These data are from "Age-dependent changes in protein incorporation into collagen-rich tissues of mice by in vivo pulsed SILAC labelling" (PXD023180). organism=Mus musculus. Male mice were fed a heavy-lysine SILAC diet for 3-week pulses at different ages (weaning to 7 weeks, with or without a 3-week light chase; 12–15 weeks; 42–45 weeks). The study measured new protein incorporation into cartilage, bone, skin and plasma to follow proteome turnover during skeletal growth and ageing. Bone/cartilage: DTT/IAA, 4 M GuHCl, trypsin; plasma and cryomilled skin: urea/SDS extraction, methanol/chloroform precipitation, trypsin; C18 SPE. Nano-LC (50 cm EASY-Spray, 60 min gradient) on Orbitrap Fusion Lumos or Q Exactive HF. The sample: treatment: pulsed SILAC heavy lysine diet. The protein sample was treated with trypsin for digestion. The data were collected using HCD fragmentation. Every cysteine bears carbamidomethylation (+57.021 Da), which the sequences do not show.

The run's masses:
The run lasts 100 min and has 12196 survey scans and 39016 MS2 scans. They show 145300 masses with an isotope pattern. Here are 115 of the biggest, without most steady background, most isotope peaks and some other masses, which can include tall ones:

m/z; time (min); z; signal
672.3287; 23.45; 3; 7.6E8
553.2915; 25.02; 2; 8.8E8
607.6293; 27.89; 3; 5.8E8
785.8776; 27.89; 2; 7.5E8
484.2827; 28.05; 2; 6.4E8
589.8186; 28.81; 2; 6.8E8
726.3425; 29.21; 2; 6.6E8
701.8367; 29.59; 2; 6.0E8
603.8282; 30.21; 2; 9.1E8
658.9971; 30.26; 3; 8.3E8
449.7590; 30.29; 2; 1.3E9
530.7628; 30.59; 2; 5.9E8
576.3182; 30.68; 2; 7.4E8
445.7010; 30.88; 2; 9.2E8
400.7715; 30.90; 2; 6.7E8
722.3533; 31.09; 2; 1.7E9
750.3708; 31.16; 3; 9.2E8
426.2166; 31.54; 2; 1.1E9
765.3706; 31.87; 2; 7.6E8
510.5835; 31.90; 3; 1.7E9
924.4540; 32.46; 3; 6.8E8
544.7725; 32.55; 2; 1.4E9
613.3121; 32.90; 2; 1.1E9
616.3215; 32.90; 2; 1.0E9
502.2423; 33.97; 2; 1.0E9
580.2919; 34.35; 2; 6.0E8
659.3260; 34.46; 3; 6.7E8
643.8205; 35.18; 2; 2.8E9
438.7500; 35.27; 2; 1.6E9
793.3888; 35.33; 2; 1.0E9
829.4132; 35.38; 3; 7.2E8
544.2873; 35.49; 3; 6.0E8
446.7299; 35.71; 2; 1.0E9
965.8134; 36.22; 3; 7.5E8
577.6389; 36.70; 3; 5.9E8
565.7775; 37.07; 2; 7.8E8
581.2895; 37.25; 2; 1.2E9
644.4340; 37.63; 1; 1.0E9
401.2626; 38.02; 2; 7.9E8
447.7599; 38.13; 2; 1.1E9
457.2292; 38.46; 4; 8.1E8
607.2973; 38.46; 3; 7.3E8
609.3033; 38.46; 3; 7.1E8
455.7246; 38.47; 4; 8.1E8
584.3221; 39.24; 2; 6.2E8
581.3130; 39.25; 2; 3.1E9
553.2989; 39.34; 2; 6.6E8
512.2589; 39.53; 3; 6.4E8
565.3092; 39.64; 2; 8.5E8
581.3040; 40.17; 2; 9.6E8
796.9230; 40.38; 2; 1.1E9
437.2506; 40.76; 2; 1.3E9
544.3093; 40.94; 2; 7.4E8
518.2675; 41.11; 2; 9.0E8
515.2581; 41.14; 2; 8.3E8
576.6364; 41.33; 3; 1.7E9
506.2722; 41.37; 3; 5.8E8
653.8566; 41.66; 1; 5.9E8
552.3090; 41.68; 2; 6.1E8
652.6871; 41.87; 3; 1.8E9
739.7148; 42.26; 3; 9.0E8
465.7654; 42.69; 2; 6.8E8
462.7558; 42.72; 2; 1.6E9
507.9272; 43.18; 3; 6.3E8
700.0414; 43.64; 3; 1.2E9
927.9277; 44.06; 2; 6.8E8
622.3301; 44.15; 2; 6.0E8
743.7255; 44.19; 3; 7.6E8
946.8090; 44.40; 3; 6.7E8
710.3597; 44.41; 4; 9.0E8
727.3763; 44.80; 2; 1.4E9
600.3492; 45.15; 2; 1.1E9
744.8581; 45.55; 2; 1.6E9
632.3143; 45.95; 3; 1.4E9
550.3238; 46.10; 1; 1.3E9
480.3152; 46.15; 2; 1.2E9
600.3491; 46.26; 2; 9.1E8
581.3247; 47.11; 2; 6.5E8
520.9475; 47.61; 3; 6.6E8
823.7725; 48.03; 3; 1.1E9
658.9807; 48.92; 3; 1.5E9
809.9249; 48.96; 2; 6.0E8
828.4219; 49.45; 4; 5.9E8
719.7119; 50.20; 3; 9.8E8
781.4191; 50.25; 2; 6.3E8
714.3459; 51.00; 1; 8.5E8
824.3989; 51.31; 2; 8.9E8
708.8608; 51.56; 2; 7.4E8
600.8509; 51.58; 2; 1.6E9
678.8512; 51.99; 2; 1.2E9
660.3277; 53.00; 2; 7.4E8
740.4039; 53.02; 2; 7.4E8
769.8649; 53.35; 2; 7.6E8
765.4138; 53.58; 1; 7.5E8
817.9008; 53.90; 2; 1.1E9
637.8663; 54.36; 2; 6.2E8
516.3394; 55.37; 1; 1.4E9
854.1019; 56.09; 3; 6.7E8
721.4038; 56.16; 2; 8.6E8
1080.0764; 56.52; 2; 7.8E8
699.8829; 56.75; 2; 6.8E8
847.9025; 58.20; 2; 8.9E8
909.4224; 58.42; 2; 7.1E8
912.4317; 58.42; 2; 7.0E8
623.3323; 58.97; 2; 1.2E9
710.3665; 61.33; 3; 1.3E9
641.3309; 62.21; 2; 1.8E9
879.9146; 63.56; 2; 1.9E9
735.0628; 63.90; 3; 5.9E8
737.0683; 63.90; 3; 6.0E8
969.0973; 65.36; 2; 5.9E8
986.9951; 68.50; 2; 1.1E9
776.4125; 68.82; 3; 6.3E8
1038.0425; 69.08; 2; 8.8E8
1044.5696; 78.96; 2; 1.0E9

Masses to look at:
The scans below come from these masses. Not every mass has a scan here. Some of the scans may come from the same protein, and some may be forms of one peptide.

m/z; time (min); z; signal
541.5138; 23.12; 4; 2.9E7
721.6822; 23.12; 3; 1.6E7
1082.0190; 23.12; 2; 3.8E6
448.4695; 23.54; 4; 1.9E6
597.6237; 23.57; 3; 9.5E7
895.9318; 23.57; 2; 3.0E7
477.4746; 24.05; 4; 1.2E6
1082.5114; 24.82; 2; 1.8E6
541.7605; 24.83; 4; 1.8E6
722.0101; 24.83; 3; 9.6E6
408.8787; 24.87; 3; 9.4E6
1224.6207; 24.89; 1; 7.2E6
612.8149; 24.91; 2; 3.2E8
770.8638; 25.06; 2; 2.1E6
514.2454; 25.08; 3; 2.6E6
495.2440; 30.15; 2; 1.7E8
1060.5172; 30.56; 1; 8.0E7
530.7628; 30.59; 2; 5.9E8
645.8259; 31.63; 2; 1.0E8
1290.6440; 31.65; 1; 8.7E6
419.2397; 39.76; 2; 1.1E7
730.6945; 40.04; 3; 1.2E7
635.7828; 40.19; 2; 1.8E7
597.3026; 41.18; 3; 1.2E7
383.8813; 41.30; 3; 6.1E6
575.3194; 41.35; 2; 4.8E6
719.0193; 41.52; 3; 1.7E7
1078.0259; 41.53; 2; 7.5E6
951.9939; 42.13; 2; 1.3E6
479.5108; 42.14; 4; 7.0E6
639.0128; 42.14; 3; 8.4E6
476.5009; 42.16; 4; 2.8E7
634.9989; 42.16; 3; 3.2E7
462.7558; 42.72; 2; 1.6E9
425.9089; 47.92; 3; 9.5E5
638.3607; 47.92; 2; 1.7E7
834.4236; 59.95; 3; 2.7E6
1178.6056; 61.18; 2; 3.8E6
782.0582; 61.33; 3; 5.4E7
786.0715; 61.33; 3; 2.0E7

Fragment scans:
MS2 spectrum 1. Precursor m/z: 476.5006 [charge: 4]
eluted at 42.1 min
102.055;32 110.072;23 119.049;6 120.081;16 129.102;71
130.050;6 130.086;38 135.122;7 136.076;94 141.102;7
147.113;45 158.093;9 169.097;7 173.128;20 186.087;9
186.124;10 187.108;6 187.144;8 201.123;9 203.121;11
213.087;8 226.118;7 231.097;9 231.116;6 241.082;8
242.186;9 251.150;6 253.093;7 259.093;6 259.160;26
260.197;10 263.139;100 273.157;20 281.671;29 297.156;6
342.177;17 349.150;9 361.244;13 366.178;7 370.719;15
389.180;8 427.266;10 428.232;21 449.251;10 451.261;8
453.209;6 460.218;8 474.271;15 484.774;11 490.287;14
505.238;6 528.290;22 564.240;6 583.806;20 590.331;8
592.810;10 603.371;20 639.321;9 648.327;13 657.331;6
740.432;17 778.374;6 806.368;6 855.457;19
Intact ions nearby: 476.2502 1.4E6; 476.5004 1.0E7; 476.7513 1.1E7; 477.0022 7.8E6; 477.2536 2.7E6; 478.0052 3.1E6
Top candidate: IKNAYEESLDHLETLK
Confidence in the match: 99%
Alternatives: none
Peak identities: 102.055: immonium E, 110.072: immonium H, 129.102: y1-H2O, 130.086: y1-NH3, 136.076: immonium Y, 147.113: y1, 158.093: internal NA-CO, 173.128: internal SL-CO, 186.087: internal NA, 201.123: internal SL, 213.087: internal ET-H2O, 231.097: internal ET, 241.082: internal EE-H2O, 242.186: b2, 251.150: internal HL, 253.093: internal DH, 259.093: internal EE, 260.197: y2, 349.150: internal NAY, 361.244: y3, 366.178: internal LDH, 370.719: y6++, 427.266: b4, 428.232: y7++, 453.209: internal SLDH, 484.774: y8++, 490.287: y4, 528.290: y9++, 583.806: y10-H2O++, 590.331: b5, 592.810: y10++, 603.371: y5, 648.327: y11-H2O++, 657.331: y11++, 740.432: y6, 855.457: y7

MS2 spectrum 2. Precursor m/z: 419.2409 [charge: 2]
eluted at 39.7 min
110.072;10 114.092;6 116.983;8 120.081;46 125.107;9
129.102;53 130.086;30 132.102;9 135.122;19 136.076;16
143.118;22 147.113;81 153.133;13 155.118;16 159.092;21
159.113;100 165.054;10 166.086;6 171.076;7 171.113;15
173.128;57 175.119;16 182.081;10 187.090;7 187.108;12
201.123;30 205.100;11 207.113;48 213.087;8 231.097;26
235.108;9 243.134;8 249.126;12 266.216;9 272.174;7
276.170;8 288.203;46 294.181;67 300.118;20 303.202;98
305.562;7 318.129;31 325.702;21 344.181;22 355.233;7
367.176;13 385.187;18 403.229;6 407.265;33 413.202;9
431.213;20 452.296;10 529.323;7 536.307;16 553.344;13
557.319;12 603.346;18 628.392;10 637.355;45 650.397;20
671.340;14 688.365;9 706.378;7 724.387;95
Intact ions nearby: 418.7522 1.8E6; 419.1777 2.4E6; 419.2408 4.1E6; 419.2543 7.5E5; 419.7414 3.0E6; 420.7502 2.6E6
Top candidate: LSTELFK
Confidence in the match: 50%
Alternatives: LSTEIFK (50%)
Mass alone cannot separate the I and L versions.
Peak identities (best match): 120.081: immonium F, 129.102: y1-H2O, 130.086: y1-NH3, 147.113: y1, 173.128: a2, 201.123: b2, 276.170: y2-H2O, 294.181: y2, 300.118: internal STE-H2O, 318.129: internal STE, 344.181: internal TEL, 407.265: y3, 413.202: b4-H2O, 431.213: b4, 536.307: y4, 637.355: y5, 706.378: y6-H2O, 724.387: y6

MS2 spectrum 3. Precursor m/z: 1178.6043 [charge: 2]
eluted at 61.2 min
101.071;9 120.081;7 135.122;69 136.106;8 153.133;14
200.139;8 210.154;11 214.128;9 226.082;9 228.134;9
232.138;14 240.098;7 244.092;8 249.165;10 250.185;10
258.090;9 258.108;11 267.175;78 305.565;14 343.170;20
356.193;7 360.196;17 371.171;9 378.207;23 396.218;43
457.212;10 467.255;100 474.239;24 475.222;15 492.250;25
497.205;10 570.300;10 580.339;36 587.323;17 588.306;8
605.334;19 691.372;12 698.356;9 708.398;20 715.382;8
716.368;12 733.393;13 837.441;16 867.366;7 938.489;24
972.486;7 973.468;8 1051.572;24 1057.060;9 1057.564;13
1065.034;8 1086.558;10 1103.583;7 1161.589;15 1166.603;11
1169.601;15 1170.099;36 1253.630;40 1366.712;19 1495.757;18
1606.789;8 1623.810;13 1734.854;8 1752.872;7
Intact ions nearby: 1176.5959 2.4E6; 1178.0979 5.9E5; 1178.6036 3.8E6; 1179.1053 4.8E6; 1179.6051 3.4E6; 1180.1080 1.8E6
Top candidate: ENK[Label:13C(6)]NLQQEISDLTEQIAEGGK[Label:13C(6)]
Confidence in the match: 99%
Alternatives: none
Peak identities: 101.071: immonium Q, 135.122: y1-H2O, 136.106: y1-NH3, 153.133: y1, 200.139: internal NL-CO, 210.154: y2, 226.082: b2-H2O, 228.134: internal NL, 240.098: internal QE-H2O, 244.092: b2, 249.165: y3-H2O, 258.108: internal QE, 267.175: y3, 356.193: internal NLQ, 360.196: b3-H2O, 378.207: b3, 396.218: y4, 467.255: y5, 474.239: b4-H2O, 475.222: b4-NH3, 492.250: b4, 580.339: y6, 587.323: b5-H2O, 588.306: b5-NH3, 605.334: b5, 691.372: y7-NH3, 708.398: y7, 715.382: b6-H2O, 716.368: b6-NH3, 733.393: b6, 837.441: y8, 938.489: y9, 972.486: b8-H2O, 973.468: b8-NH3, 1051.572: y10, 1057.060: y19++, 1057.564: y19++ isotope, 1065.034: b19-H2O++, 1086.558: b9-NH3, 1103.583: b9, 1166.603: y11, 1169.601: parent-H2O++, 1170.099: parent-NH3++, 1253.630: y12, 1366.712: y13, 1495.757: y14, 1606.789: y15-NH3, 1623.810: y15, 1734.854: y16-NH3

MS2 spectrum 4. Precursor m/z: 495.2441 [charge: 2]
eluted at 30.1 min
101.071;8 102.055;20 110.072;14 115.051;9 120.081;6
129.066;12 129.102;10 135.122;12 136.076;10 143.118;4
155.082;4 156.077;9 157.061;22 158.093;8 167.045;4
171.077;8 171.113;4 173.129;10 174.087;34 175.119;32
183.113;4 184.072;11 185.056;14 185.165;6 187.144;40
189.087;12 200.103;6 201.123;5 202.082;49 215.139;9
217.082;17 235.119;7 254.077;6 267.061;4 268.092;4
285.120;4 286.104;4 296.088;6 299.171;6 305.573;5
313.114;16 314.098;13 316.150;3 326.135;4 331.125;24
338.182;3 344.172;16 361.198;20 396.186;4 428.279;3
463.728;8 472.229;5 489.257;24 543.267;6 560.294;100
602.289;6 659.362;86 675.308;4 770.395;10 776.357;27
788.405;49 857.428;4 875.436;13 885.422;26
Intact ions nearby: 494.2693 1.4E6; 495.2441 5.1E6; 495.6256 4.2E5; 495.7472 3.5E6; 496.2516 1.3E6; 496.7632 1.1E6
Top candidate: NSEVAQWR
Confidence in the match: 99%
Alternatives: none
Peak identities: 101.071: immonium Q, 102.055: immonium E, 143.118: internal VA-CO, 158.093: y1-NH3, 171.113: internal VA, 174.087: a2, 175.119: y1, 184.072: b2-H2O, 185.056: b2-NH3, 189.087: internal SE-CO, 200.103: internal AQ, 202.082: b2, 217.082: internal SE, 299.171: internal VAQ, 313.114: b3-H2O, 314.098: b3-NH3, 316.150: internal SEV, 331.125: b3, 344.172: y2-NH3, 361.198: y2, 472.229: y3-NH3, 489.257: y3, 543.267: y4-NH3, 560.294: y4, 659.362: y5, 770.395: y6-H2O, 788.405: y6, 857.428: y7-H2O, 875.436: y7

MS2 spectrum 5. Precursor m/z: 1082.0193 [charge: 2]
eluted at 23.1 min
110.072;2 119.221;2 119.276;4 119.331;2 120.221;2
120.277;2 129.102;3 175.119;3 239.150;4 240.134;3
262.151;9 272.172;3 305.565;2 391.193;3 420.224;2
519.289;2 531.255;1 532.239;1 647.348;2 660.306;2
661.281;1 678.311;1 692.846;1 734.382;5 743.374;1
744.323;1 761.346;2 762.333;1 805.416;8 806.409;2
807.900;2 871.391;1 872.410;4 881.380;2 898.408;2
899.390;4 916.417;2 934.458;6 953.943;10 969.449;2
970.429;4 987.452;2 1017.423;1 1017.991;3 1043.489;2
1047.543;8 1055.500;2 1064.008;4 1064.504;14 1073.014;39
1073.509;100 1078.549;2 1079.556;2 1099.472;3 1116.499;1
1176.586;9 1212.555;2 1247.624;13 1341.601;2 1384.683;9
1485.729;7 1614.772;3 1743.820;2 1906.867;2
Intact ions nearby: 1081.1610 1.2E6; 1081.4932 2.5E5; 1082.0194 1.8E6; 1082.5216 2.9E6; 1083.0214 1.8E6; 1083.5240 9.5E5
Top candidate: QKYEETHAELEASQKESR
Confidence in the match: 99%
Alternatives: none
Peak identities: 110.072: immonium H, 175.119: y1, 239.150: b2-H2O, 240.134: b2-NH3, 262.151: y2, 391.193: y3, 420.224: b3, 519.289: y4, 531.255: b4-H2O, 532.239: b4-NH3, 647.348: y5, 661.281: b5-NH3, 678.311: b5, 692.846: y12++, 734.382: y6, 743.374: y13++, 761.346: b6-H2O, 762.333: b6-NH3, 805.416: y7, 872.410: y15++, 898.408: b7-H2O, 899.390: b7-NH3, 916.417: b7, 934.458: y8, 953.943: y16++, 969.449: b8-H2O, 970.429: b8-NH3, 987.452: b8, 1017.991: y17++, 1047.543: y9, 1073.014: parent-H2O++, 1073.509: parent-NH3++, 1099.472: b9-NH3, 1116.499: b9, 1176.586: y10, 1212.555: b10-NH3, 1247.624: y11, 1341.601: b11-NH3, 1384.683: y12, 1485.729: y13, 1614.772: y14, 1743.820: y15, 1906.867: y16

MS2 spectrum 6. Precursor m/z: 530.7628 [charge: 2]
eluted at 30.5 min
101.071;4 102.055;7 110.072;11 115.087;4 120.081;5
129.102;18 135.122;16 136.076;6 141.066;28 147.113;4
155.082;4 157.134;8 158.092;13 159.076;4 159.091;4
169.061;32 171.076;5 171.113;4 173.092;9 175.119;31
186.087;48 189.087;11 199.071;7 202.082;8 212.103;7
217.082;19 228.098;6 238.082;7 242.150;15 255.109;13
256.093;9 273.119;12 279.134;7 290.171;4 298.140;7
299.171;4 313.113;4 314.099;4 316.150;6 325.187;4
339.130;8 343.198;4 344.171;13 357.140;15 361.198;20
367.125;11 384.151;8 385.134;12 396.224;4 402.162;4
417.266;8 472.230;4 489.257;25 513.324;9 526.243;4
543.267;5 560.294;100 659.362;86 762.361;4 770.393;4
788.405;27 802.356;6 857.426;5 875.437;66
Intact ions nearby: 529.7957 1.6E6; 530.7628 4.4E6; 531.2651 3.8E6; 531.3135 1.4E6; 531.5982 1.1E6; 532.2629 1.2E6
Relative to scan 4, the neutral mass is about 71.04 Da heavier. Shared peaks include that scan's y1, y2, y3, y4, y5, y6 and y7. Moved by the same mass: scan 4's b2 to 273.119 (b3 here), b3 to 402.162 (b4 here).
Top candidate: ANSEVAQWR
Confidence in the match: 99%
Alternatives: none
Peak identities: 101.071: immonium Q, 102.055: immonium E, 158.092: a2, 159.091: immonium W, 169.061: b2-NH3, 171.113: internal VA, 175.119: y1, 186.087: b2, 189.087: internal SE-CO, 199.071: internal SE-H2O, 202.082: internal NS, 217.082: internal SE, 255.109: b3-H2O, 256.093: b3-NH3, 273.119: b3, 298.140: internal SEV-H2O, 299.171: internal VAQ, 316.150: internal SEV, 344.171: y2-NH3, 361.198: y2, 384.151: b4-H2O, 385.134: b4-NH3, 402.162: b4, 472.230: y3-NH3, 489.257: y3, 543.267: y4-NH3, 560.294: y4, 659.362: y5, 770.393: y6-H2O, 788.405: y6, 857.426: y7-H2O, 875.437: y7

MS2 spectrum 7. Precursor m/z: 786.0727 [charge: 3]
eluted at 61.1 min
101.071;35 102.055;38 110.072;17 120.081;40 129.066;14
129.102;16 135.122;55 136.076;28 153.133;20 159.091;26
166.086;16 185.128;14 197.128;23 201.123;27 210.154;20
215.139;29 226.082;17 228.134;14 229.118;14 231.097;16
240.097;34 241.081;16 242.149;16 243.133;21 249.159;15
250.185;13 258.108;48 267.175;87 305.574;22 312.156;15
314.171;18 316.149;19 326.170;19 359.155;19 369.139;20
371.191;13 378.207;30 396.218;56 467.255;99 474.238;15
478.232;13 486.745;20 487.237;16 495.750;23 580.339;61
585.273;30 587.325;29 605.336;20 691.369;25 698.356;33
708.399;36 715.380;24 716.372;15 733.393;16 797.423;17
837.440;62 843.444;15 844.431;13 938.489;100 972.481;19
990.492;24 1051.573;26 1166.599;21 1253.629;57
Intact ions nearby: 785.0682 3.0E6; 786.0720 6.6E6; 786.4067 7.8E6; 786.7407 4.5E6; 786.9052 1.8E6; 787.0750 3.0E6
The same neutral mass as scan 3, at another charge and at about the same time. The peaks in common include scan 3's y5, y6, y7, y8, y9, y10, y11 and y12.
Top candidate: ENK[Label:13C(6)]NLQQEISDLTEQIAEGGK[Label:13C(6)]
Confidence in the match: 99%
Alternatives: none
Peak identities: 101.071: immonium Q, 102.055: a1, 135.122: y1-H2O, 153.133: y1, 185.128: internal IA, 197.128: internal LT-H2O, 201.123: internal IS, 210.154: y2, 215.139: internal LT, 226.082: b2-H2O, 228.134: internal NL, 229.118: internal DL, 231.097: internal TE, 240.097: internal QE-H2O, 242.149: internal LQ, 243.133: internal EI, 258.108: internal QE, 267.175: y3, 314.171: internal IAE, 316.149: internal ISD, 359.155: internal TEQ, 371.191: internal QEI, 378.207: b3, 396.218: y4, 467.255: y5, 474.238: b4-H2O, 486.745: b8-H2O++, 487.237: b8-NH3++, 495.750: b8++, 580.339: y6, 587.325: b5-H2O, 605.336: b5, 691.369: y7-NH3, 708.399: y7, 715.380: b6-H2O, 716.372: b6-NH3, 733.393: b6, 837.440: y8, 843.444: b7-H2O, 844.431: b7-NH3, 938.489: y9, 972.481: b8-H2O, 990.492: b8, 1051.573: y10, 1166.599: y11, 1253.629: y12

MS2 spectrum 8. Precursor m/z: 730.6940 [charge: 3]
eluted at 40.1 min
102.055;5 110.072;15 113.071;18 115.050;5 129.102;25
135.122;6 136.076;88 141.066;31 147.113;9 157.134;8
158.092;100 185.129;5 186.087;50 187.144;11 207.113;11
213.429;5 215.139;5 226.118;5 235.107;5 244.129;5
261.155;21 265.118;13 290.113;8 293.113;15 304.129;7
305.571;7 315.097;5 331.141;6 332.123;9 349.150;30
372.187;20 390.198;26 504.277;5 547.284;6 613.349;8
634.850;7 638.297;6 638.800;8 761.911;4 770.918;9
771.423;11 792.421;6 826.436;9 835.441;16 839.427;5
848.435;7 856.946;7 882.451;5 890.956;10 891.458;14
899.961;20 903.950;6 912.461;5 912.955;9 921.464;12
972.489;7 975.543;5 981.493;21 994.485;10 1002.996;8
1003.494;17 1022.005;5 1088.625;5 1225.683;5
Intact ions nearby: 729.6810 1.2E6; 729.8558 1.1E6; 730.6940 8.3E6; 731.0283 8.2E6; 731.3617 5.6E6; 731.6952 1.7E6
Top candidate: NAYEESLDHLETLKR[Deamidated]ENK
Confidence in the match: 90%
Alternatives: none
Peak identities: 102.055: immonium E, 110.072: immonium H, 129.102: y1-H2O, 136.076: immonium Y, 147.113: y1, 158.092: a2, 186.087: b2, 187.144: internal TL-CO, 207.113: internal AY-CO, 215.139: internal TL, 235.107: internal AY, 244.129: y2-NH3, 261.155: y2, 265.118: internal YE-CO, 293.113: internal YE, 331.141: b3-H2O, 332.123: b3-NH3, 349.150: b3, 372.187: y3-H2O, 390.198: y3, 547.284: y4, 634.850: y10++, 792.421: y13++, 848.435: y14-NH3++, 856.946: y14++, 912.461: y15-H2O++, 912.955: y15-NH3++, 921.464: y15++, 994.485: y16-NH3++, 1002.996: y16++, 1003.494: y16++ isotope

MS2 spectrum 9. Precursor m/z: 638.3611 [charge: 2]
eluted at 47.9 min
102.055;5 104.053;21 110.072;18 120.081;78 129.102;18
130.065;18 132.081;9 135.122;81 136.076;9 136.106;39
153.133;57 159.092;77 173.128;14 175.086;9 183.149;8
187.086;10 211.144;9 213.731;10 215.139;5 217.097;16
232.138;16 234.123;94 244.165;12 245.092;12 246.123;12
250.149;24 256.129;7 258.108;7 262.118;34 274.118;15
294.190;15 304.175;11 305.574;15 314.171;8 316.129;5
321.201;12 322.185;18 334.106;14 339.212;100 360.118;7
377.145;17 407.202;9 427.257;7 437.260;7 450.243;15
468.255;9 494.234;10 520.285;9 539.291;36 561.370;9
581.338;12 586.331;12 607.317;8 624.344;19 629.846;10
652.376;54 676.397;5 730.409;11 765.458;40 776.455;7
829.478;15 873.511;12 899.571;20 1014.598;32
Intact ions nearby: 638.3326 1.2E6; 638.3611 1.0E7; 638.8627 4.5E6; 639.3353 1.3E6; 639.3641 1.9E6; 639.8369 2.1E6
Top candidate: NFDK[Label:13C(6)]ILAEWK[Label:13C(6)]
Confidence in the match: 99%
Alternatives: none
Peak identities: 102.055: immonium E, 120.081: immonium F, 135.122: y1-H2O, 136.106: y1-NH3, 153.133: y1, 159.092: immonium W, 234.123: a2, 245.092: b2-NH3, 250.149: internal DK[Label:13C(6)], 262.118: b2, 314.171: internal LAE, 316.129: internal EW, 321.201: y2-H2O, 322.185: y2-NH3, 339.212: y2, 360.118: b3-NH3, 377.145: b3, 427.257: internal ILAE, 450.243: y3-H2O, 468.255: y3, 494.234: b4-NH3, 539.291: y4, 581.338: y9++, 607.317: b5-NH3, 624.344: b5, 629.846: parent-NH3++, 652.376: y5, 765.458: y6, 899.571: y7, 1014.598: y8

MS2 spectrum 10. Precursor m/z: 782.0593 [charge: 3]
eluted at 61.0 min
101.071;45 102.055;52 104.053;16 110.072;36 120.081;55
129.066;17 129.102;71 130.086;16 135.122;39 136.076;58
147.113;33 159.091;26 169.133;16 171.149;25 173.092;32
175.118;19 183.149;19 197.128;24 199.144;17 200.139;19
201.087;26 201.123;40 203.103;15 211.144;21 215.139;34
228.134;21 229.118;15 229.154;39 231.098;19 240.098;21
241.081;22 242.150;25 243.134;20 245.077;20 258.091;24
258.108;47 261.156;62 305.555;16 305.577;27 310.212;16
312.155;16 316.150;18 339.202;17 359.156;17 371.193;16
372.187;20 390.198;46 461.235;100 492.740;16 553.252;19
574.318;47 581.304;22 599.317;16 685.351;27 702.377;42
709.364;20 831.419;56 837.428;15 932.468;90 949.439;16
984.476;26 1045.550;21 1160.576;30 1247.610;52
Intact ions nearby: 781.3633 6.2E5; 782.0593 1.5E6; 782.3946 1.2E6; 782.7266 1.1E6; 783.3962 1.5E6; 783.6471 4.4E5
Top candidate: ENKNLQQEISDLTEQIAEGGK
Confidence in the match: 99%
Alternatives: none
Peak identities: 101.071: immonium Q, 102.055: a1, 129.102: y1-H2O, 130.086: y1-NH3, 147.113: y1, 173.092: internal AE-CO, 197.128: internal LT-H2O, 200.139: internal NL-CO, 201.087: internal AE, 201.123: internal IS, 203.103: internal TE-CO, 215.139: internal LT, 228.134: internal NL, 229.118: internal DL, 231.098: internal TE, 240.098: internal QE-H2O, 242.150: internal LQ, 243.134: internal EI, 258.108: internal QE, 261.156: y3, 316.150: internal ISD, 359.156: internal TEQ, 371.193: internal QEI, 372.187: b3, 390.198: y4, 461.235: y5, 492.740: b8++, 574.318: y6, 581.304: b5-H2O, 599.317: b5, 685.351: y7-NH3, 702.377: y7, 709.364: b6-H2O, 831.419: y8, 837.428: b7-H2O, 932.468: y9, 984.476: b8, 1045.550: y10, 1160.576: y11, 1247.610: y12

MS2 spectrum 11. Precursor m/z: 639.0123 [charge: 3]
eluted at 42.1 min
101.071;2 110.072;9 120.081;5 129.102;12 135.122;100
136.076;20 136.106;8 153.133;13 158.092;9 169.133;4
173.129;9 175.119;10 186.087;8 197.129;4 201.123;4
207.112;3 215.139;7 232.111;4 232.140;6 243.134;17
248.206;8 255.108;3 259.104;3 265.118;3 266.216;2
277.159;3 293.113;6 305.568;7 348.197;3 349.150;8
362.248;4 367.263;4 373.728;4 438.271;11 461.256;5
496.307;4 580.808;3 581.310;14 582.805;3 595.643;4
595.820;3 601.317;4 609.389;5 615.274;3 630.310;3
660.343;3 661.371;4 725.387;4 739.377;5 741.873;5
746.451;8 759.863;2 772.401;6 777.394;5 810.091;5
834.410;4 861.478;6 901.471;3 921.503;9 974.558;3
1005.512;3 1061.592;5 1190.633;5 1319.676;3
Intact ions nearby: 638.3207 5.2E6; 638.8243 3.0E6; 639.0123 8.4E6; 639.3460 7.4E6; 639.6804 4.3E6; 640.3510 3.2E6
Top candidate: IK[Label:13C(6)]NAYEESLDHLETLK[Label:13C(6)]
Confidence in the match: 99%
Alternatives: none
Peak identities: 110.072: immonium H, 135.122: y1-H2O, 136.076: immonium Y, 136.106: y1-NH3, 153.133: y1, 248.206: b2, 266.216: y2, 349.150: internal NAY, 362.248: b3, 367.263: y3, 373.728: y6++, 496.307: y4, 595.820: y10++, 601.317: y15+++, 609.389: y5, 660.343: y11++, 725.387: b6, 741.873: y12++, 746.451: y6, 777.394: y13++, 834.410: y14++, 861.478: y7, 901.471: y15++, 974.558: y8, 1061.592: y9, 1190.633: y10, 1319.676: y11

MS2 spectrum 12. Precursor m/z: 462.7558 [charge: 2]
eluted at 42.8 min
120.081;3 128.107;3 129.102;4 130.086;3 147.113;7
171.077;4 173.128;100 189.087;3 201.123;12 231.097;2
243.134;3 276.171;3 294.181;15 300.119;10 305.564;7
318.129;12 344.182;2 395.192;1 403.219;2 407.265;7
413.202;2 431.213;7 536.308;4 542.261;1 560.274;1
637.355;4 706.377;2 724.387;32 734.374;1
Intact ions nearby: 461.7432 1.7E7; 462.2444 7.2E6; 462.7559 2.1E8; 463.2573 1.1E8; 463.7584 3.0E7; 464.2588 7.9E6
Top candidate: SLSTELFK
Confidence in the match: 50%
Alternatives: SLSTEIFK (50%)
Mass alone cannot separate the I and L versions.
Peak identities (best match): 120.081: immonium F, 129.102: y1-H2O, 130.086: y1-NH3, 147.113: y1, 171.077: internal ST-H2O, 173.128: a2, 189.087: internal ST, 201.123: b2, 231.097: internal TE, 243.134: internal EL, 276.171: y2-H2O, 294.181: y2, 300.119: internal STE-H2O, 318.129: internal STE, 344.182: internal TEL, 407.265: y3, 431.213: internal LSTE, 536.308: y4, 637.355: y5, 706.377: y6-H2O, 724.387: y6

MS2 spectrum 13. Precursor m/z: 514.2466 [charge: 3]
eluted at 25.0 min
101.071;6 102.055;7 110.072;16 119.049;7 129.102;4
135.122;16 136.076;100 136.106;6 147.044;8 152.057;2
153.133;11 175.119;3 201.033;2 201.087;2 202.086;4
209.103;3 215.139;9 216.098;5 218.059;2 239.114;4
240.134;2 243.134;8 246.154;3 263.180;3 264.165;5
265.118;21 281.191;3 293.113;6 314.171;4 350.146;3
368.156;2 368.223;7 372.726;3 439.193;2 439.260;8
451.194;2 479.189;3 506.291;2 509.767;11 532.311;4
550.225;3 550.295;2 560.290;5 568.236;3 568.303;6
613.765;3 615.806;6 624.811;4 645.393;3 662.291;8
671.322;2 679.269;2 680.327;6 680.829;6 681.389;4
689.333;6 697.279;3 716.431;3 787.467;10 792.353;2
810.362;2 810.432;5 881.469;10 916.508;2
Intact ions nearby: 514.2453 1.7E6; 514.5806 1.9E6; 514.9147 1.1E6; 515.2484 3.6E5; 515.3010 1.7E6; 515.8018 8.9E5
Top candidate: YEETHAELEASQK[Label:13C(6)]
Confidence in the match: 99%
Alternatives: none
Peak identities: 101.071: immonium Q, 102.055: immonium E, 110.072: immonium H, 135.122: y1-H2O, 136.076: immonium Y, 136.106: y1-NH3, 153.133: y1, 201.087: internal AE, 209.103: internal HA, 215.139: internal EL-CO, 216.098: internal SQ, 239.114: internal TH, 243.134: internal EL, 263.180: y2-H2O, 264.165: y2-NH3, 265.118: a2, 281.191: y2, 293.113: b2, 314.171: internal AEL, 350.146: internal ETH-H2O, 368.156: internal ETH, 368.223: y3, 439.193: internal ETHA, 439.260: y4, 509.767: y9++, 550.295: y5-H2O, 560.290: y10++, 568.303: y5, 615.806: y11-H2O++, 624.811: y11++, 680.327: y12-H2O++, 680.829: y12-H2O++ isotope, 681.389: y6, 689.333: y12++, 810.432: y7, 881.469: y8

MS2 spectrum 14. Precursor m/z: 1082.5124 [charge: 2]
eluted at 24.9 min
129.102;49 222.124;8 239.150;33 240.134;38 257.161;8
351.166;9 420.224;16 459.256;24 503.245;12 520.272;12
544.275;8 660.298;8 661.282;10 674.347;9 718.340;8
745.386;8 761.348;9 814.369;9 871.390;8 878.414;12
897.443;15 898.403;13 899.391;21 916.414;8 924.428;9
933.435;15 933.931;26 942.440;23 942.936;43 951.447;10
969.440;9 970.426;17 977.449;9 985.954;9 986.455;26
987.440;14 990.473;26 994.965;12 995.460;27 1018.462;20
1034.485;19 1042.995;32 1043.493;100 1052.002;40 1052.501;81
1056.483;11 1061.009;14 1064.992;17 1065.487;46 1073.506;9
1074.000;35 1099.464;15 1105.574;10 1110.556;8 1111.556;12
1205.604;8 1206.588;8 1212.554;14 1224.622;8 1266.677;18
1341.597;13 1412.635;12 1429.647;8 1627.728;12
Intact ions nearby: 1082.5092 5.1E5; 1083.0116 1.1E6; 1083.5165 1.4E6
Compared with scan 5, the neutral mass is about 0.99 Da heavier. Shared peaks include scan 5's b3, b7 and b8. Moved by the same mass: that scan's y4 to 520.272.
Top candidate: QKYEETHAELEASQKESR[Deamidated]
Confidence in the match: 90%
Alternatives: none
Peak identities: 239.150: b2-H2O, 240.134: b2-NH3, 257.161: b2, 420.224: b3, 503.245: y4-NH3, 520.272: y4, 660.298: b5-H2O, 661.282: b5-NH3, 718.340: y6-NH3, 761.348: b6-H2O, 814.369: b14-NH3++, 878.414: b15-NH3++, 898.403: b7-H2O, 899.391: b7-NH3, 916.414: b7, 942.440: b16-H2O++, 942.936: b16-NH3++, 951.447: b16++, 969.440: b8-H2O, 970.426: b8-NH3, 985.954: b17-H2O++, 986.455: b17-NH3++, 987.440: b8, 994.965: b17++, 995.460: b17++ isotope, 1073.506: parent-H2O++, 1074.000: parent-NH3++, 1099.464: b9-NH3, 1212.554: b10-NH3, 1341.597: b11-NH3, 1412.635: b12-NH3, 1429.647: b12, 1627.728: b14-NH3

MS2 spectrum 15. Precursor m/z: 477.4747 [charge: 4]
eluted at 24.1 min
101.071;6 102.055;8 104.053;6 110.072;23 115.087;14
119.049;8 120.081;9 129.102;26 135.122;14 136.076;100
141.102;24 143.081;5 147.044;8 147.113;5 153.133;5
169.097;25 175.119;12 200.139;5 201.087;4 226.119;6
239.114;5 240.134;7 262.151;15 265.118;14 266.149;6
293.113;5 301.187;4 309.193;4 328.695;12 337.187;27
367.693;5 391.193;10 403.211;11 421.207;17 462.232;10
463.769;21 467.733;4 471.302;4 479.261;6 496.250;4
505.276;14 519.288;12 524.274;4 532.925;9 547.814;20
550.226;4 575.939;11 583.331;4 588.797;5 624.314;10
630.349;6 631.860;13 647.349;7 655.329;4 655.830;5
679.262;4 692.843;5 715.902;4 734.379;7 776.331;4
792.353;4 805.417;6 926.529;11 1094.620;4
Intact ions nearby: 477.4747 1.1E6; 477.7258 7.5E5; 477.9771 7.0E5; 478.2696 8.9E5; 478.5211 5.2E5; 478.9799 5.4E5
Relative to scan 5, the neutral mass is about 256.15 Da lighter. Recurring here: that scan's y1, y2, y3, y4, y5, y6, y7 and y12++.
Top candidate: YEETHAELEASQKESR
Confidence in the match: 99%
Alternatives: none
Peak identities: 101.071: immonium Q, 102.055: immonium E, 110.072: immonium H, 136.076: immonium Y, 175.119: y1, 262.151: y2, 265.118: a2, 293.113: b2, 367.693: y6++, 391.193: y3, 403.211: y7++, 462.232: y12+++, 467.733: y8++, 519.288: y4, 524.274: y9++, 588.797: y10++, 624.314: y11++, 647.349: y5, 692.843: y12++, 734.379: y6, 805.417: y7

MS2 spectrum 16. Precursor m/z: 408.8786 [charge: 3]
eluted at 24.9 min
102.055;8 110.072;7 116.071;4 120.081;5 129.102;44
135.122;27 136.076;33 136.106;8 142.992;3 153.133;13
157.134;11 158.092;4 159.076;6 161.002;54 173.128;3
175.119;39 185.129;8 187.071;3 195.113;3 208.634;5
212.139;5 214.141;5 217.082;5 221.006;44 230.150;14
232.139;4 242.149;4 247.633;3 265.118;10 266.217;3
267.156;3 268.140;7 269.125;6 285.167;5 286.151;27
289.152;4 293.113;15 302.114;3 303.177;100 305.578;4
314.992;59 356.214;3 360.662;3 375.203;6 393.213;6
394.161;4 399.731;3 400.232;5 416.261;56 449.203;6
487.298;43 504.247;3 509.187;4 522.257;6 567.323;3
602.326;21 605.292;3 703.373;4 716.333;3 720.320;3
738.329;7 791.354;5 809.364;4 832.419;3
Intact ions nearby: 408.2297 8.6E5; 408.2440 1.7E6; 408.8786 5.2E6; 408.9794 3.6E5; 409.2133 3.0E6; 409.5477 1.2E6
Top candidate: TKYETDAIQR
Confidence in the match: 99%
Alternatives: none
Peak identities: 102.055: immonium E, 136.076: immonium Y, 157.134: internal AI-CO, 158.092: y1-NH3, 159.076: internal DA-CO, 175.119: y1, 185.129: internal AI, 187.071: internal DA, 208.634: y3++, 212.139: b2-H2O, 217.082: internal TD, 230.150: b2, 242.149: internal IQ, 265.118: internal YE-CO, 285.167: y2-H2O, 286.151: y2-NH3, 293.113: internal YE, 303.177: y2, 360.662: b6-H2O++, 375.203: b3-H2O, 393.213: b3, 394.161: internal YET, 416.261: y3, 487.298: y4, 504.247: b4-H2O, 509.187: internal YETD, 522.257: b4, 602.326: y5, 605.292: b5-H2O, 703.373: y6, 720.320: b6-H2O, 738.329: b6, 791.354: b7-H2O, 809.364: b7, 832.419: y7

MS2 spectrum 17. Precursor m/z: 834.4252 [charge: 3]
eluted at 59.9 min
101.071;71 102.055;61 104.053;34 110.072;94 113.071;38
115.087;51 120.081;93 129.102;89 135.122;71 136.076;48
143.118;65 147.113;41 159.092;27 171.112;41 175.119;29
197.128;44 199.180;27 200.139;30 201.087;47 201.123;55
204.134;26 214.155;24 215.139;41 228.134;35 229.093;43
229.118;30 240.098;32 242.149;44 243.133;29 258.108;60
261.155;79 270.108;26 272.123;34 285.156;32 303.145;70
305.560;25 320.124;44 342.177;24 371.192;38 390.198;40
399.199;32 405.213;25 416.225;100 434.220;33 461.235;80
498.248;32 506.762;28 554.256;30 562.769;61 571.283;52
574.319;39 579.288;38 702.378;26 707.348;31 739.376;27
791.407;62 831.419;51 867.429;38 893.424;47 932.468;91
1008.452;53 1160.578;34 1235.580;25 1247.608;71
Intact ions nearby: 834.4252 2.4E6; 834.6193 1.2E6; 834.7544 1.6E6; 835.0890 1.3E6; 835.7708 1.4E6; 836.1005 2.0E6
Relative to scan 10, this peptide measures about 157.10 Da heavier. The peaks in common include that scan's y4, y5, y6, y7, y8, y9, y11 and y12. Shifted by that mass, divided by the ion's charge: that scan's b8++ to 571.283 (b9++ here).
Top candidate: R[Deamidated]ENKNLQQEISDLTEQIAEGGK
Confidence in the match: 99%
Alternatives: none
Peak identities: 101.071: immonium Q, 102.055: immonium E, 129.102: y1-H2O, 147.113: y1, 204.134: y2, 240.098: internal AEG-H2O, 258.108: internal AEG, 261.155: y3, 270.108: b2-NH3, 371.192: internal QEI, 390.198: y4, 434.220: b7-NH3++, 461.235: y5, 498.248: b8-NH3++, 506.762: b8++, 562.769: b9-NH3++, 571.283: b9++, 574.319: y6, 702.378: y7, 739.376: b6-NH3, 831.419: y8, 867.429: b7-NH3, 932.468: y9, 1160.578: y11, 1247.608: y12

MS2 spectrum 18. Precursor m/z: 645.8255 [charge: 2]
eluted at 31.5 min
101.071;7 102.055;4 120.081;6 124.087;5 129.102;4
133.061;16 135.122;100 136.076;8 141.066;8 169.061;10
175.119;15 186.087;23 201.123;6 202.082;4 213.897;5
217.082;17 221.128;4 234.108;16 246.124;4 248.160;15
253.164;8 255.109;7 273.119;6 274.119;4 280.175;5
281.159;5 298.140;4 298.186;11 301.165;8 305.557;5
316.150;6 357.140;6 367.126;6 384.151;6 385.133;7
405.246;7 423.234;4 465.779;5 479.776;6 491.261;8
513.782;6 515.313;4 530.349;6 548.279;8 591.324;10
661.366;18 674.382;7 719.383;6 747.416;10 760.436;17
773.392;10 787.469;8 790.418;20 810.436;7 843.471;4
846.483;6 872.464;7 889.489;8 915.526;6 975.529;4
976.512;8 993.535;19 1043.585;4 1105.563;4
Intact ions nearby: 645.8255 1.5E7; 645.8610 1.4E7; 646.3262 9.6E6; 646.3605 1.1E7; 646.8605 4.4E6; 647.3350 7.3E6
Compared with scan 6, the neutral mass is about 230.13 Da heavier. Shared peaks include that scan's b2 and b3. Moved by the same mass: scan 6's y1 to 405.246 (y3 here), y2 to 591.324 (y4 here), y3 to 719.383 (y5 here), y4 to 790.418 (y6 here), y5 to 889.489 (y7 here).
Top candidate: ANSEVAQWR[Deamidated]TK
Confidence in the match: 90%
Alternatives: none
Peak identities: 101.071: immonium Q, 102.055: immonium E, 129.102: y1-H2O, 169.061: b2-NH3, 186.087: b2, 248.160: y2, 255.109: b3-H2O, 273.119: b3, 298.140: internal SEV-H2O, 316.150: internal SEV, 384.151: b4-H2O, 385.133: b4-NH3, 405.246: y3, 591.324: y4, 719.383: y5, 773.392: y6-NH3, 790.418: y6, 872.464: y7-NH3, 889.489: y7, 1105.563: y9

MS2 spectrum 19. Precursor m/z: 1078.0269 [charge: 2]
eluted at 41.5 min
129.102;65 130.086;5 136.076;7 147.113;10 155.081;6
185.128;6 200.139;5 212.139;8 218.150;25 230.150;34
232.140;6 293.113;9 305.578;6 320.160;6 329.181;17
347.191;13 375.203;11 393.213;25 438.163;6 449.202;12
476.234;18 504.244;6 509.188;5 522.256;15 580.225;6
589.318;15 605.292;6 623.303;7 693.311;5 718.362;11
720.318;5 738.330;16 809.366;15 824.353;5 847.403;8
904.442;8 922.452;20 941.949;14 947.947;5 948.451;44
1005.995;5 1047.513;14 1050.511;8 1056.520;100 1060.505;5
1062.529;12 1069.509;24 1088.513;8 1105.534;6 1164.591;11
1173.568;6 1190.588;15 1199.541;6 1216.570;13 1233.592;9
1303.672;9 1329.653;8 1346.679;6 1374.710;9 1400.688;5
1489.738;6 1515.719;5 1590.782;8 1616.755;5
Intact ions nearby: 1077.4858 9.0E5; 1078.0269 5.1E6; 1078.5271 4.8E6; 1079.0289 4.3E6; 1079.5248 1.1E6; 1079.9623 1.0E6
Compared with scan 16, this peptide measures about 930.43 Da heavier. Shared peaks include that scan's b2, b3, b4, b6 and b7. Shifted by that mass: that scan's y1 to 1105.534 (y9 here), y2 to 1233.592 (y10 here), y3 to 1346.679 (y11 here).
Top candidate: TKYETDAIQR[Deamidated]TEELEEAK
Confidence in the match: 90%
Alternatives: none
Peak identities: 129.102: y1-H2O, 130.086: y1-NH3, 136.076: immonium Y, 147.113: y1, 185.128: internal AI, 200.139: y2-H2O, 212.139: b2-H2O, 218.150: y2, 230.150: b2, 293.113: internal YE, 329.181: y3-H2O, 347.191: y3, 375.203: b3-H2O, 393.213: b3, 476.234: y4, 504.244: b4-H2O, 509.188: internal YETD, 522.256: b4, 589.318: y5, 605.292: b5-H2O, 623.303: b5, 718.362: y6, 720.318: b6-H2O, 738.330: b6, 809.366: b7, 847.403: y7, 904.442: b8-H2O, 922.452: b8, 948.451: y8, 1050.511: b9, 1069.509: parent-NH3++, 1088.513: y9-NH3, 1105.534: y9, 1216.570: y10-NH3, 1233.592: y10, 1329.653: y11-NH3, 1346.679: y11, 1400.688: y12-NH3, 1515.719: y13-NH3, 1616.755: y14-NH3

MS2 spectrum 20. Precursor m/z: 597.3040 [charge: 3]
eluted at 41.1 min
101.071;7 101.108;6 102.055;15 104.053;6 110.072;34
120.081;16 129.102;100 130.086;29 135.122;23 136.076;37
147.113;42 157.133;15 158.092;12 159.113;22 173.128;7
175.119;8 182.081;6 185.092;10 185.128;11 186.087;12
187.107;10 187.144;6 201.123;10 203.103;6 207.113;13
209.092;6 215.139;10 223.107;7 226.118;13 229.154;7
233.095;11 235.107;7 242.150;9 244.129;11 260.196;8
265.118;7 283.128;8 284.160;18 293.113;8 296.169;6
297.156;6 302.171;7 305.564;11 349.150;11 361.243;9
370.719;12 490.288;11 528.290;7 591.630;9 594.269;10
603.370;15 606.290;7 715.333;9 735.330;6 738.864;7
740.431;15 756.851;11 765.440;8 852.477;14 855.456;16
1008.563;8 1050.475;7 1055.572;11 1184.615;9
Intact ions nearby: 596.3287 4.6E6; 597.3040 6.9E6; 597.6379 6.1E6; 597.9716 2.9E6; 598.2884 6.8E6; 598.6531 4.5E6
Against scan 1, the neutral mass is about 113.08 Da lighter. Recurring here: scan 1's y2, y3, y4, y5, y6, y6++, y7 and y9++.
Top candidate: KNAYEESLDHLETLK
Confidence in the match: 99%
Alternatives: none
Peak identities: 101.108: a1, 102.055: immonium E, 110.072: immonium H, 129.102: y1-H2O, 130.086: y1-NH3, 136.076: immonium Y, 147.113: y1, 158.092: internal NA-CO, 173.128: internal SL-CO, 186.087: internal NA, 187.144: internal TL-CO, 201.123: internal SL, 207.113: internal AY-CO, 215.139: internal TL, 226.118: b2-NH3, 235.107: internal AY, 260.196: y2, 265.118: internal YE-CO, 293.113: internal YE, 296.169: b3-H2O, 297.156: b3-NH3, 349.150: internal NAY, 361.243: y3, 370.719: y6++, 490.288: y4, 528.290: y9++, 591.630: parent-NH3+++, 594.269: b10++, 603.370: y5, 606.290: b5, 715.333: b12++, 735.330: b6, 738.864: y12++, 740.431: y6, 756.851: b13-H2O++, 855.456: y7, 1050.475: b9, 1055.572: y9, 1184.615: y10

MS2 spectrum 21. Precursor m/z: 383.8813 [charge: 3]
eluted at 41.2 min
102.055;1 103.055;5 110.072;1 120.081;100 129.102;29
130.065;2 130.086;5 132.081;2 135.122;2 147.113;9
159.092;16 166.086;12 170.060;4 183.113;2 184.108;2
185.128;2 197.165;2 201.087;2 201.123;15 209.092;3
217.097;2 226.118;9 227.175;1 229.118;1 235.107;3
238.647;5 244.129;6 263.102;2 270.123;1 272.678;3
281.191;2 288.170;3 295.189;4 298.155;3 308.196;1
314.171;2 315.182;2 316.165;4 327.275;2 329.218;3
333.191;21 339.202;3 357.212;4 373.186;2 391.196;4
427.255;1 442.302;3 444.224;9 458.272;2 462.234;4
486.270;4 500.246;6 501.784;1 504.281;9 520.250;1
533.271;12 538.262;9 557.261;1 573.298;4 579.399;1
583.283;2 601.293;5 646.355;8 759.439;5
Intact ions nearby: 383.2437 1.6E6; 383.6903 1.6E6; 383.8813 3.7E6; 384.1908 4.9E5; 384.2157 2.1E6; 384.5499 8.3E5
Top candidate: FDKILAEWK
Confidence in the match: 99%
Alternatives: none
Peak identities: 102.055: immonium E, 120.081: immonium F, 129.102: y1-H2O, 130.086: y1-NH3, 147.113: y1, 159.092: immonium W, 185.128: internal LA, 201.087: internal AE, 227.175: internal IL, 235.107: a2, 244.129: b4-NH3++, 263.102: b2, 314.171: internal LAE, 315.182: y2-H2O, 316.165: y2-NH3, 333.191: y2, 357.212: internal DKI, 373.186: b3-H2O, 391.196: b3, 427.255: internal ILAE, 444.224: y3-H2O, 462.234: y3, 486.270: b4-H2O, 500.246: internal LAEW, 501.784: y8++, 504.281: b4, 533.271: y4, 646.355: y5, 759.439: y6

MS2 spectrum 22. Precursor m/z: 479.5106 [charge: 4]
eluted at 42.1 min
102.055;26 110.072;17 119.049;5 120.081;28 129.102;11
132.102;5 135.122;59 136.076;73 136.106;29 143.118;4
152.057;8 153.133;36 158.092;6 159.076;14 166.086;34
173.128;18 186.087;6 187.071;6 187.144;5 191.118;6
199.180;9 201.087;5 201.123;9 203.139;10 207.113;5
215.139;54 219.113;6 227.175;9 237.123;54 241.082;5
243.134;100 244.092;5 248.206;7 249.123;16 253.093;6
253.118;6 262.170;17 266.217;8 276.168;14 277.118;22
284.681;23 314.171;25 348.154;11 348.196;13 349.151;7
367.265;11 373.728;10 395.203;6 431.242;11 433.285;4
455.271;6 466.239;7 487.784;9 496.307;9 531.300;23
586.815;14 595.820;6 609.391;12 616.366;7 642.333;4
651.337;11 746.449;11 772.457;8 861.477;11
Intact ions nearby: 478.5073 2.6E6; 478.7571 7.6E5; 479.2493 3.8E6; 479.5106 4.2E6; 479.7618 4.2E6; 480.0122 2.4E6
Same neutral mass as scan 11, in a different charge state and at about the same time. The peaks in common include scan 11's y2, y3, y4, y5, y6, y6++, y7 and y10++.
Top candidate: IK[Label:13C(6)]NAYEESLDHLETLK[Label:13C(6)]
Confidence in the match: 99%
Alternatives: none
Peak identities: 102.055: immonium E, 110.072: immonium H, 135.122: y1-H2O, 136.076: immonium Y, 136.106: y1-NH3, 153.133: y1, 248.206: b2, 266.217: y2, 349.151: internal NAY, 367.265: y3, 373.728: y6++, 431.242: y7++, 433.285: b4, 487.784: y8++, 496.307: y4, 531.300: y9++, 586.815: y10-H2O++, 595.820: y10++, 609.391: y5, 651.337: y11-H2O++, 746.449: y6, 861.477: y7

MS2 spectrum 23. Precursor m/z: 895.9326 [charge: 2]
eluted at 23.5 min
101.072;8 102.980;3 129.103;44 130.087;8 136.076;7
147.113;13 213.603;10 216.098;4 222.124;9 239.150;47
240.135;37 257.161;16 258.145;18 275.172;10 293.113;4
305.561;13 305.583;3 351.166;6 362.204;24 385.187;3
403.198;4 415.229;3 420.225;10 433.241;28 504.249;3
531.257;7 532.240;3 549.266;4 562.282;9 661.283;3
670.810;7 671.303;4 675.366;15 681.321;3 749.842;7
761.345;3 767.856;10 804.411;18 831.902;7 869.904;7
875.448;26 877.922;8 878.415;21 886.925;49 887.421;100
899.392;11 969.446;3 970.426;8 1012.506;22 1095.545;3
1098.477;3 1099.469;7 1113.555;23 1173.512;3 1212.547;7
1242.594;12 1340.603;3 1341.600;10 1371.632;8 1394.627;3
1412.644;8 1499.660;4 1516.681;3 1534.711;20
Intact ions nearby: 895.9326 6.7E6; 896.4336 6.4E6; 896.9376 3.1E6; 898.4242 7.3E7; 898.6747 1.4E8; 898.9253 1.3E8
Against scan 5, the neutral mass is about 372.17 Da lighter. The peaks in common include that scan's b3. Shifted by that mass: that scan's y4 to 147.113 (y1 here), y5 to 275.172 (y2 here), y6 to 362.204 (y3 here), y7 to 433.241 (y4 here), y8 to 562.282 (y5 here).
Top candidate: QKYEETHAELEASQK
Confidence in the match: 99%
Alternatives: none
Peak identities: 101.072: a1, 129.103: y1-H2O, 130.087: y1-NH3, 136.076: immonium Y, 147.113: y1, 216.098: internal SQ, 239.150: b2-H2O, 240.135: b2-NH3, 257.161: b2, 258.145: y2-NH3, 275.172: y2, 293.113: internal YE, 362.204: y3, 403.198: b3-NH3, 415.229: y4-H2O, 420.225: b3, 433.241: y4, 531.257: b4-H2O, 532.240: b4-NH3, 549.266: b4, 562.282: y5, 661.283: b5-NH3, 670.810: b11-H2O++, 671.303: b11-NH3++, 675.366: y6, 749.842: b13-H2O++, 761.345: b6-H2O, 767.856: y13++, 804.411: y7, 831.902: y14++, 875.448: y8, 886.925: parent-H2O++, 887.421: parent-NH3++, 899.392: b7-NH3, 969.446: b8-H2O, 970.426: b8-NH3, 1012.506: y9, 1095.545: y10-H2O, 1098.477: b9-H2O, 1099.469: b9-NH3, 1113.555: y10, 1212.547: b10-NH3, 1242.594: y11, 1340.603: b11-H2O, 1341.600: b11-NH3, 1371.632: y12, 1412.644: b12-NH3, 1499.660: b13-NH3, 1516.681: b13, 1534.711: y13

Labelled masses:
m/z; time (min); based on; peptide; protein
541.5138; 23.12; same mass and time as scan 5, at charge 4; QKYEETHAELEASQKESR; Myh1
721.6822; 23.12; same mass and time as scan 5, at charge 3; QKYEETHAELEASQKESR; Myh1
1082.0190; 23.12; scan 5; QKYEETHAELEASQKESR; Myh1
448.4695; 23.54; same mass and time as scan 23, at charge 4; QKYEETHAELEASQK; Myh1 (or a close relative)
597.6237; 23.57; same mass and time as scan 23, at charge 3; QKYEETHAELEASQK; Myh1 (or a close relative)
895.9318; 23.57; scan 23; QKYEETHAELEASQK; Myh1 (or a close relative)
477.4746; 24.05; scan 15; YEETHAELEASQKESR; Myh1
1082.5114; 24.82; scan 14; QKYEETHAELEASQKESR[Deamidated]; Myh1
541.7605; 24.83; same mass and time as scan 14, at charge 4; QKYEETHAELEASQKESR[Deamidated]; Myh1
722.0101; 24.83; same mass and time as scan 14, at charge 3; QKYEETHAELEASQKESR[Deamidated]; Myh1
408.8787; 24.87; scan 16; TKYETDAIQR; Myh1 (or a close relative)
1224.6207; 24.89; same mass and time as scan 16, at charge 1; TKYETDAIQR; Myh1 (or a close relative)
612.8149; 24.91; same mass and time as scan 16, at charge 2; TKYETDAIQR; Myh1 (or a close relative)
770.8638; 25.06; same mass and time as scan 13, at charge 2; YEETHAELEASQK[Label:13C(6)]; Myh1 (or a close relative)
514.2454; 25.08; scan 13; YEETHAELEASQK[Label:13C(6)]; Myh1 (or a close relative)
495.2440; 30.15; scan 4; NSEVAQWR; Myh1 (or a close relative)
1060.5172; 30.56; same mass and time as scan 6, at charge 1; ANSEVAQWR; Myh1 (or a close relative)
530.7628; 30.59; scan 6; ANSEVAQWR; Myh1 (or a close relative)
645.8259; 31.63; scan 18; ANSEVAQWR[Deamidated]TK; Myh1 (or a close relative)
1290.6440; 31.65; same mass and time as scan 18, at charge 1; ANSEVAQWR[Deamidated]TK; Myh1 (or a close relative)
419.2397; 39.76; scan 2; LSTELFK (I or L uncertain); Myh1 (or a close relative)
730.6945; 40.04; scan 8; NAYEESLDHLETLKR[Deamidated]ENK; Myh1
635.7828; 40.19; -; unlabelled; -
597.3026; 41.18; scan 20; KNAYEESLDHLETLK; Myh1
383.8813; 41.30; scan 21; FDKILAEWK; Myh1 (or a close relative)
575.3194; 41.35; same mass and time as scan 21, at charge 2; FDKILAEWK; Myh1 (or a close relative)
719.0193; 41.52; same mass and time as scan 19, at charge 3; TKYETDAIQR[Deamidated]TEELEEAK; Myh1 (or a close relative)
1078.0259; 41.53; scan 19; TKYETDAIQR[Deamidated]TEELEEAK; Myh1 (or a close relative)
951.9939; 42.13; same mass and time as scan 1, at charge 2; IKNAYEESLDHLETLK; Myh1
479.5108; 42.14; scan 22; IK[Label:13C(6)]NAYEESLDHLETLK[Label:13C(6)]; Myh1
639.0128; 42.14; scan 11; IK[Label:13C(6)]NAYEESLDHLETLK[Label:13C(6)]; Myh1
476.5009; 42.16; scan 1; IKNAYEESLDHLETLK; Myh1
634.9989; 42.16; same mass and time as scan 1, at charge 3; IKNAYEESLDHLETLK; Myh1
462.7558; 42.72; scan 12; SLSTELFK (I or L uncertain); Myh1 (or a close relative)
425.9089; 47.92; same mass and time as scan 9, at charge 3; NFDK[Label:13C(6)]ILAEWK[Label:13C(6)]; Myh1 (or a close relative)
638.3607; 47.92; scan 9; NFDK[Label:13C(6)]ILAEWK[Label:13C(6)]; Myh1 (or a close relative)
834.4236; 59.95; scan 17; R[Deamidated]ENKNLQQEISDLTEQIAEGGK; Myh1 (or a close relative)
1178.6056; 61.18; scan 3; ENK[Label:13C(6)]NLQQEISDLTEQIAEGGK[Label:13C(6)]; Myh1 (or a close relative)
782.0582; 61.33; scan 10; ENKNLQQEISDLTEQIAEGGK; Myh1 (or a close relative)
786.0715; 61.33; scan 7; ENK[Label:13C(6)]NLQQEISDLTEQIAEGGK[Label:13C(6)]; Myh1 (or a close relative)

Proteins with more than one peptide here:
- Scans 1, 2, 3, 4, 5, 6, 7, 8, 9, 10, 11, 12, 13, 14, 15, 16, 17, 18, 19, 20, 21, 22 and 23: 18 peptides of Myosin-1 (Myh1, Q5SX40). These scans cover residues 1371-1397 and 1455-1528 of its 1942 residues. 13 of the peptides could also come from a close relative.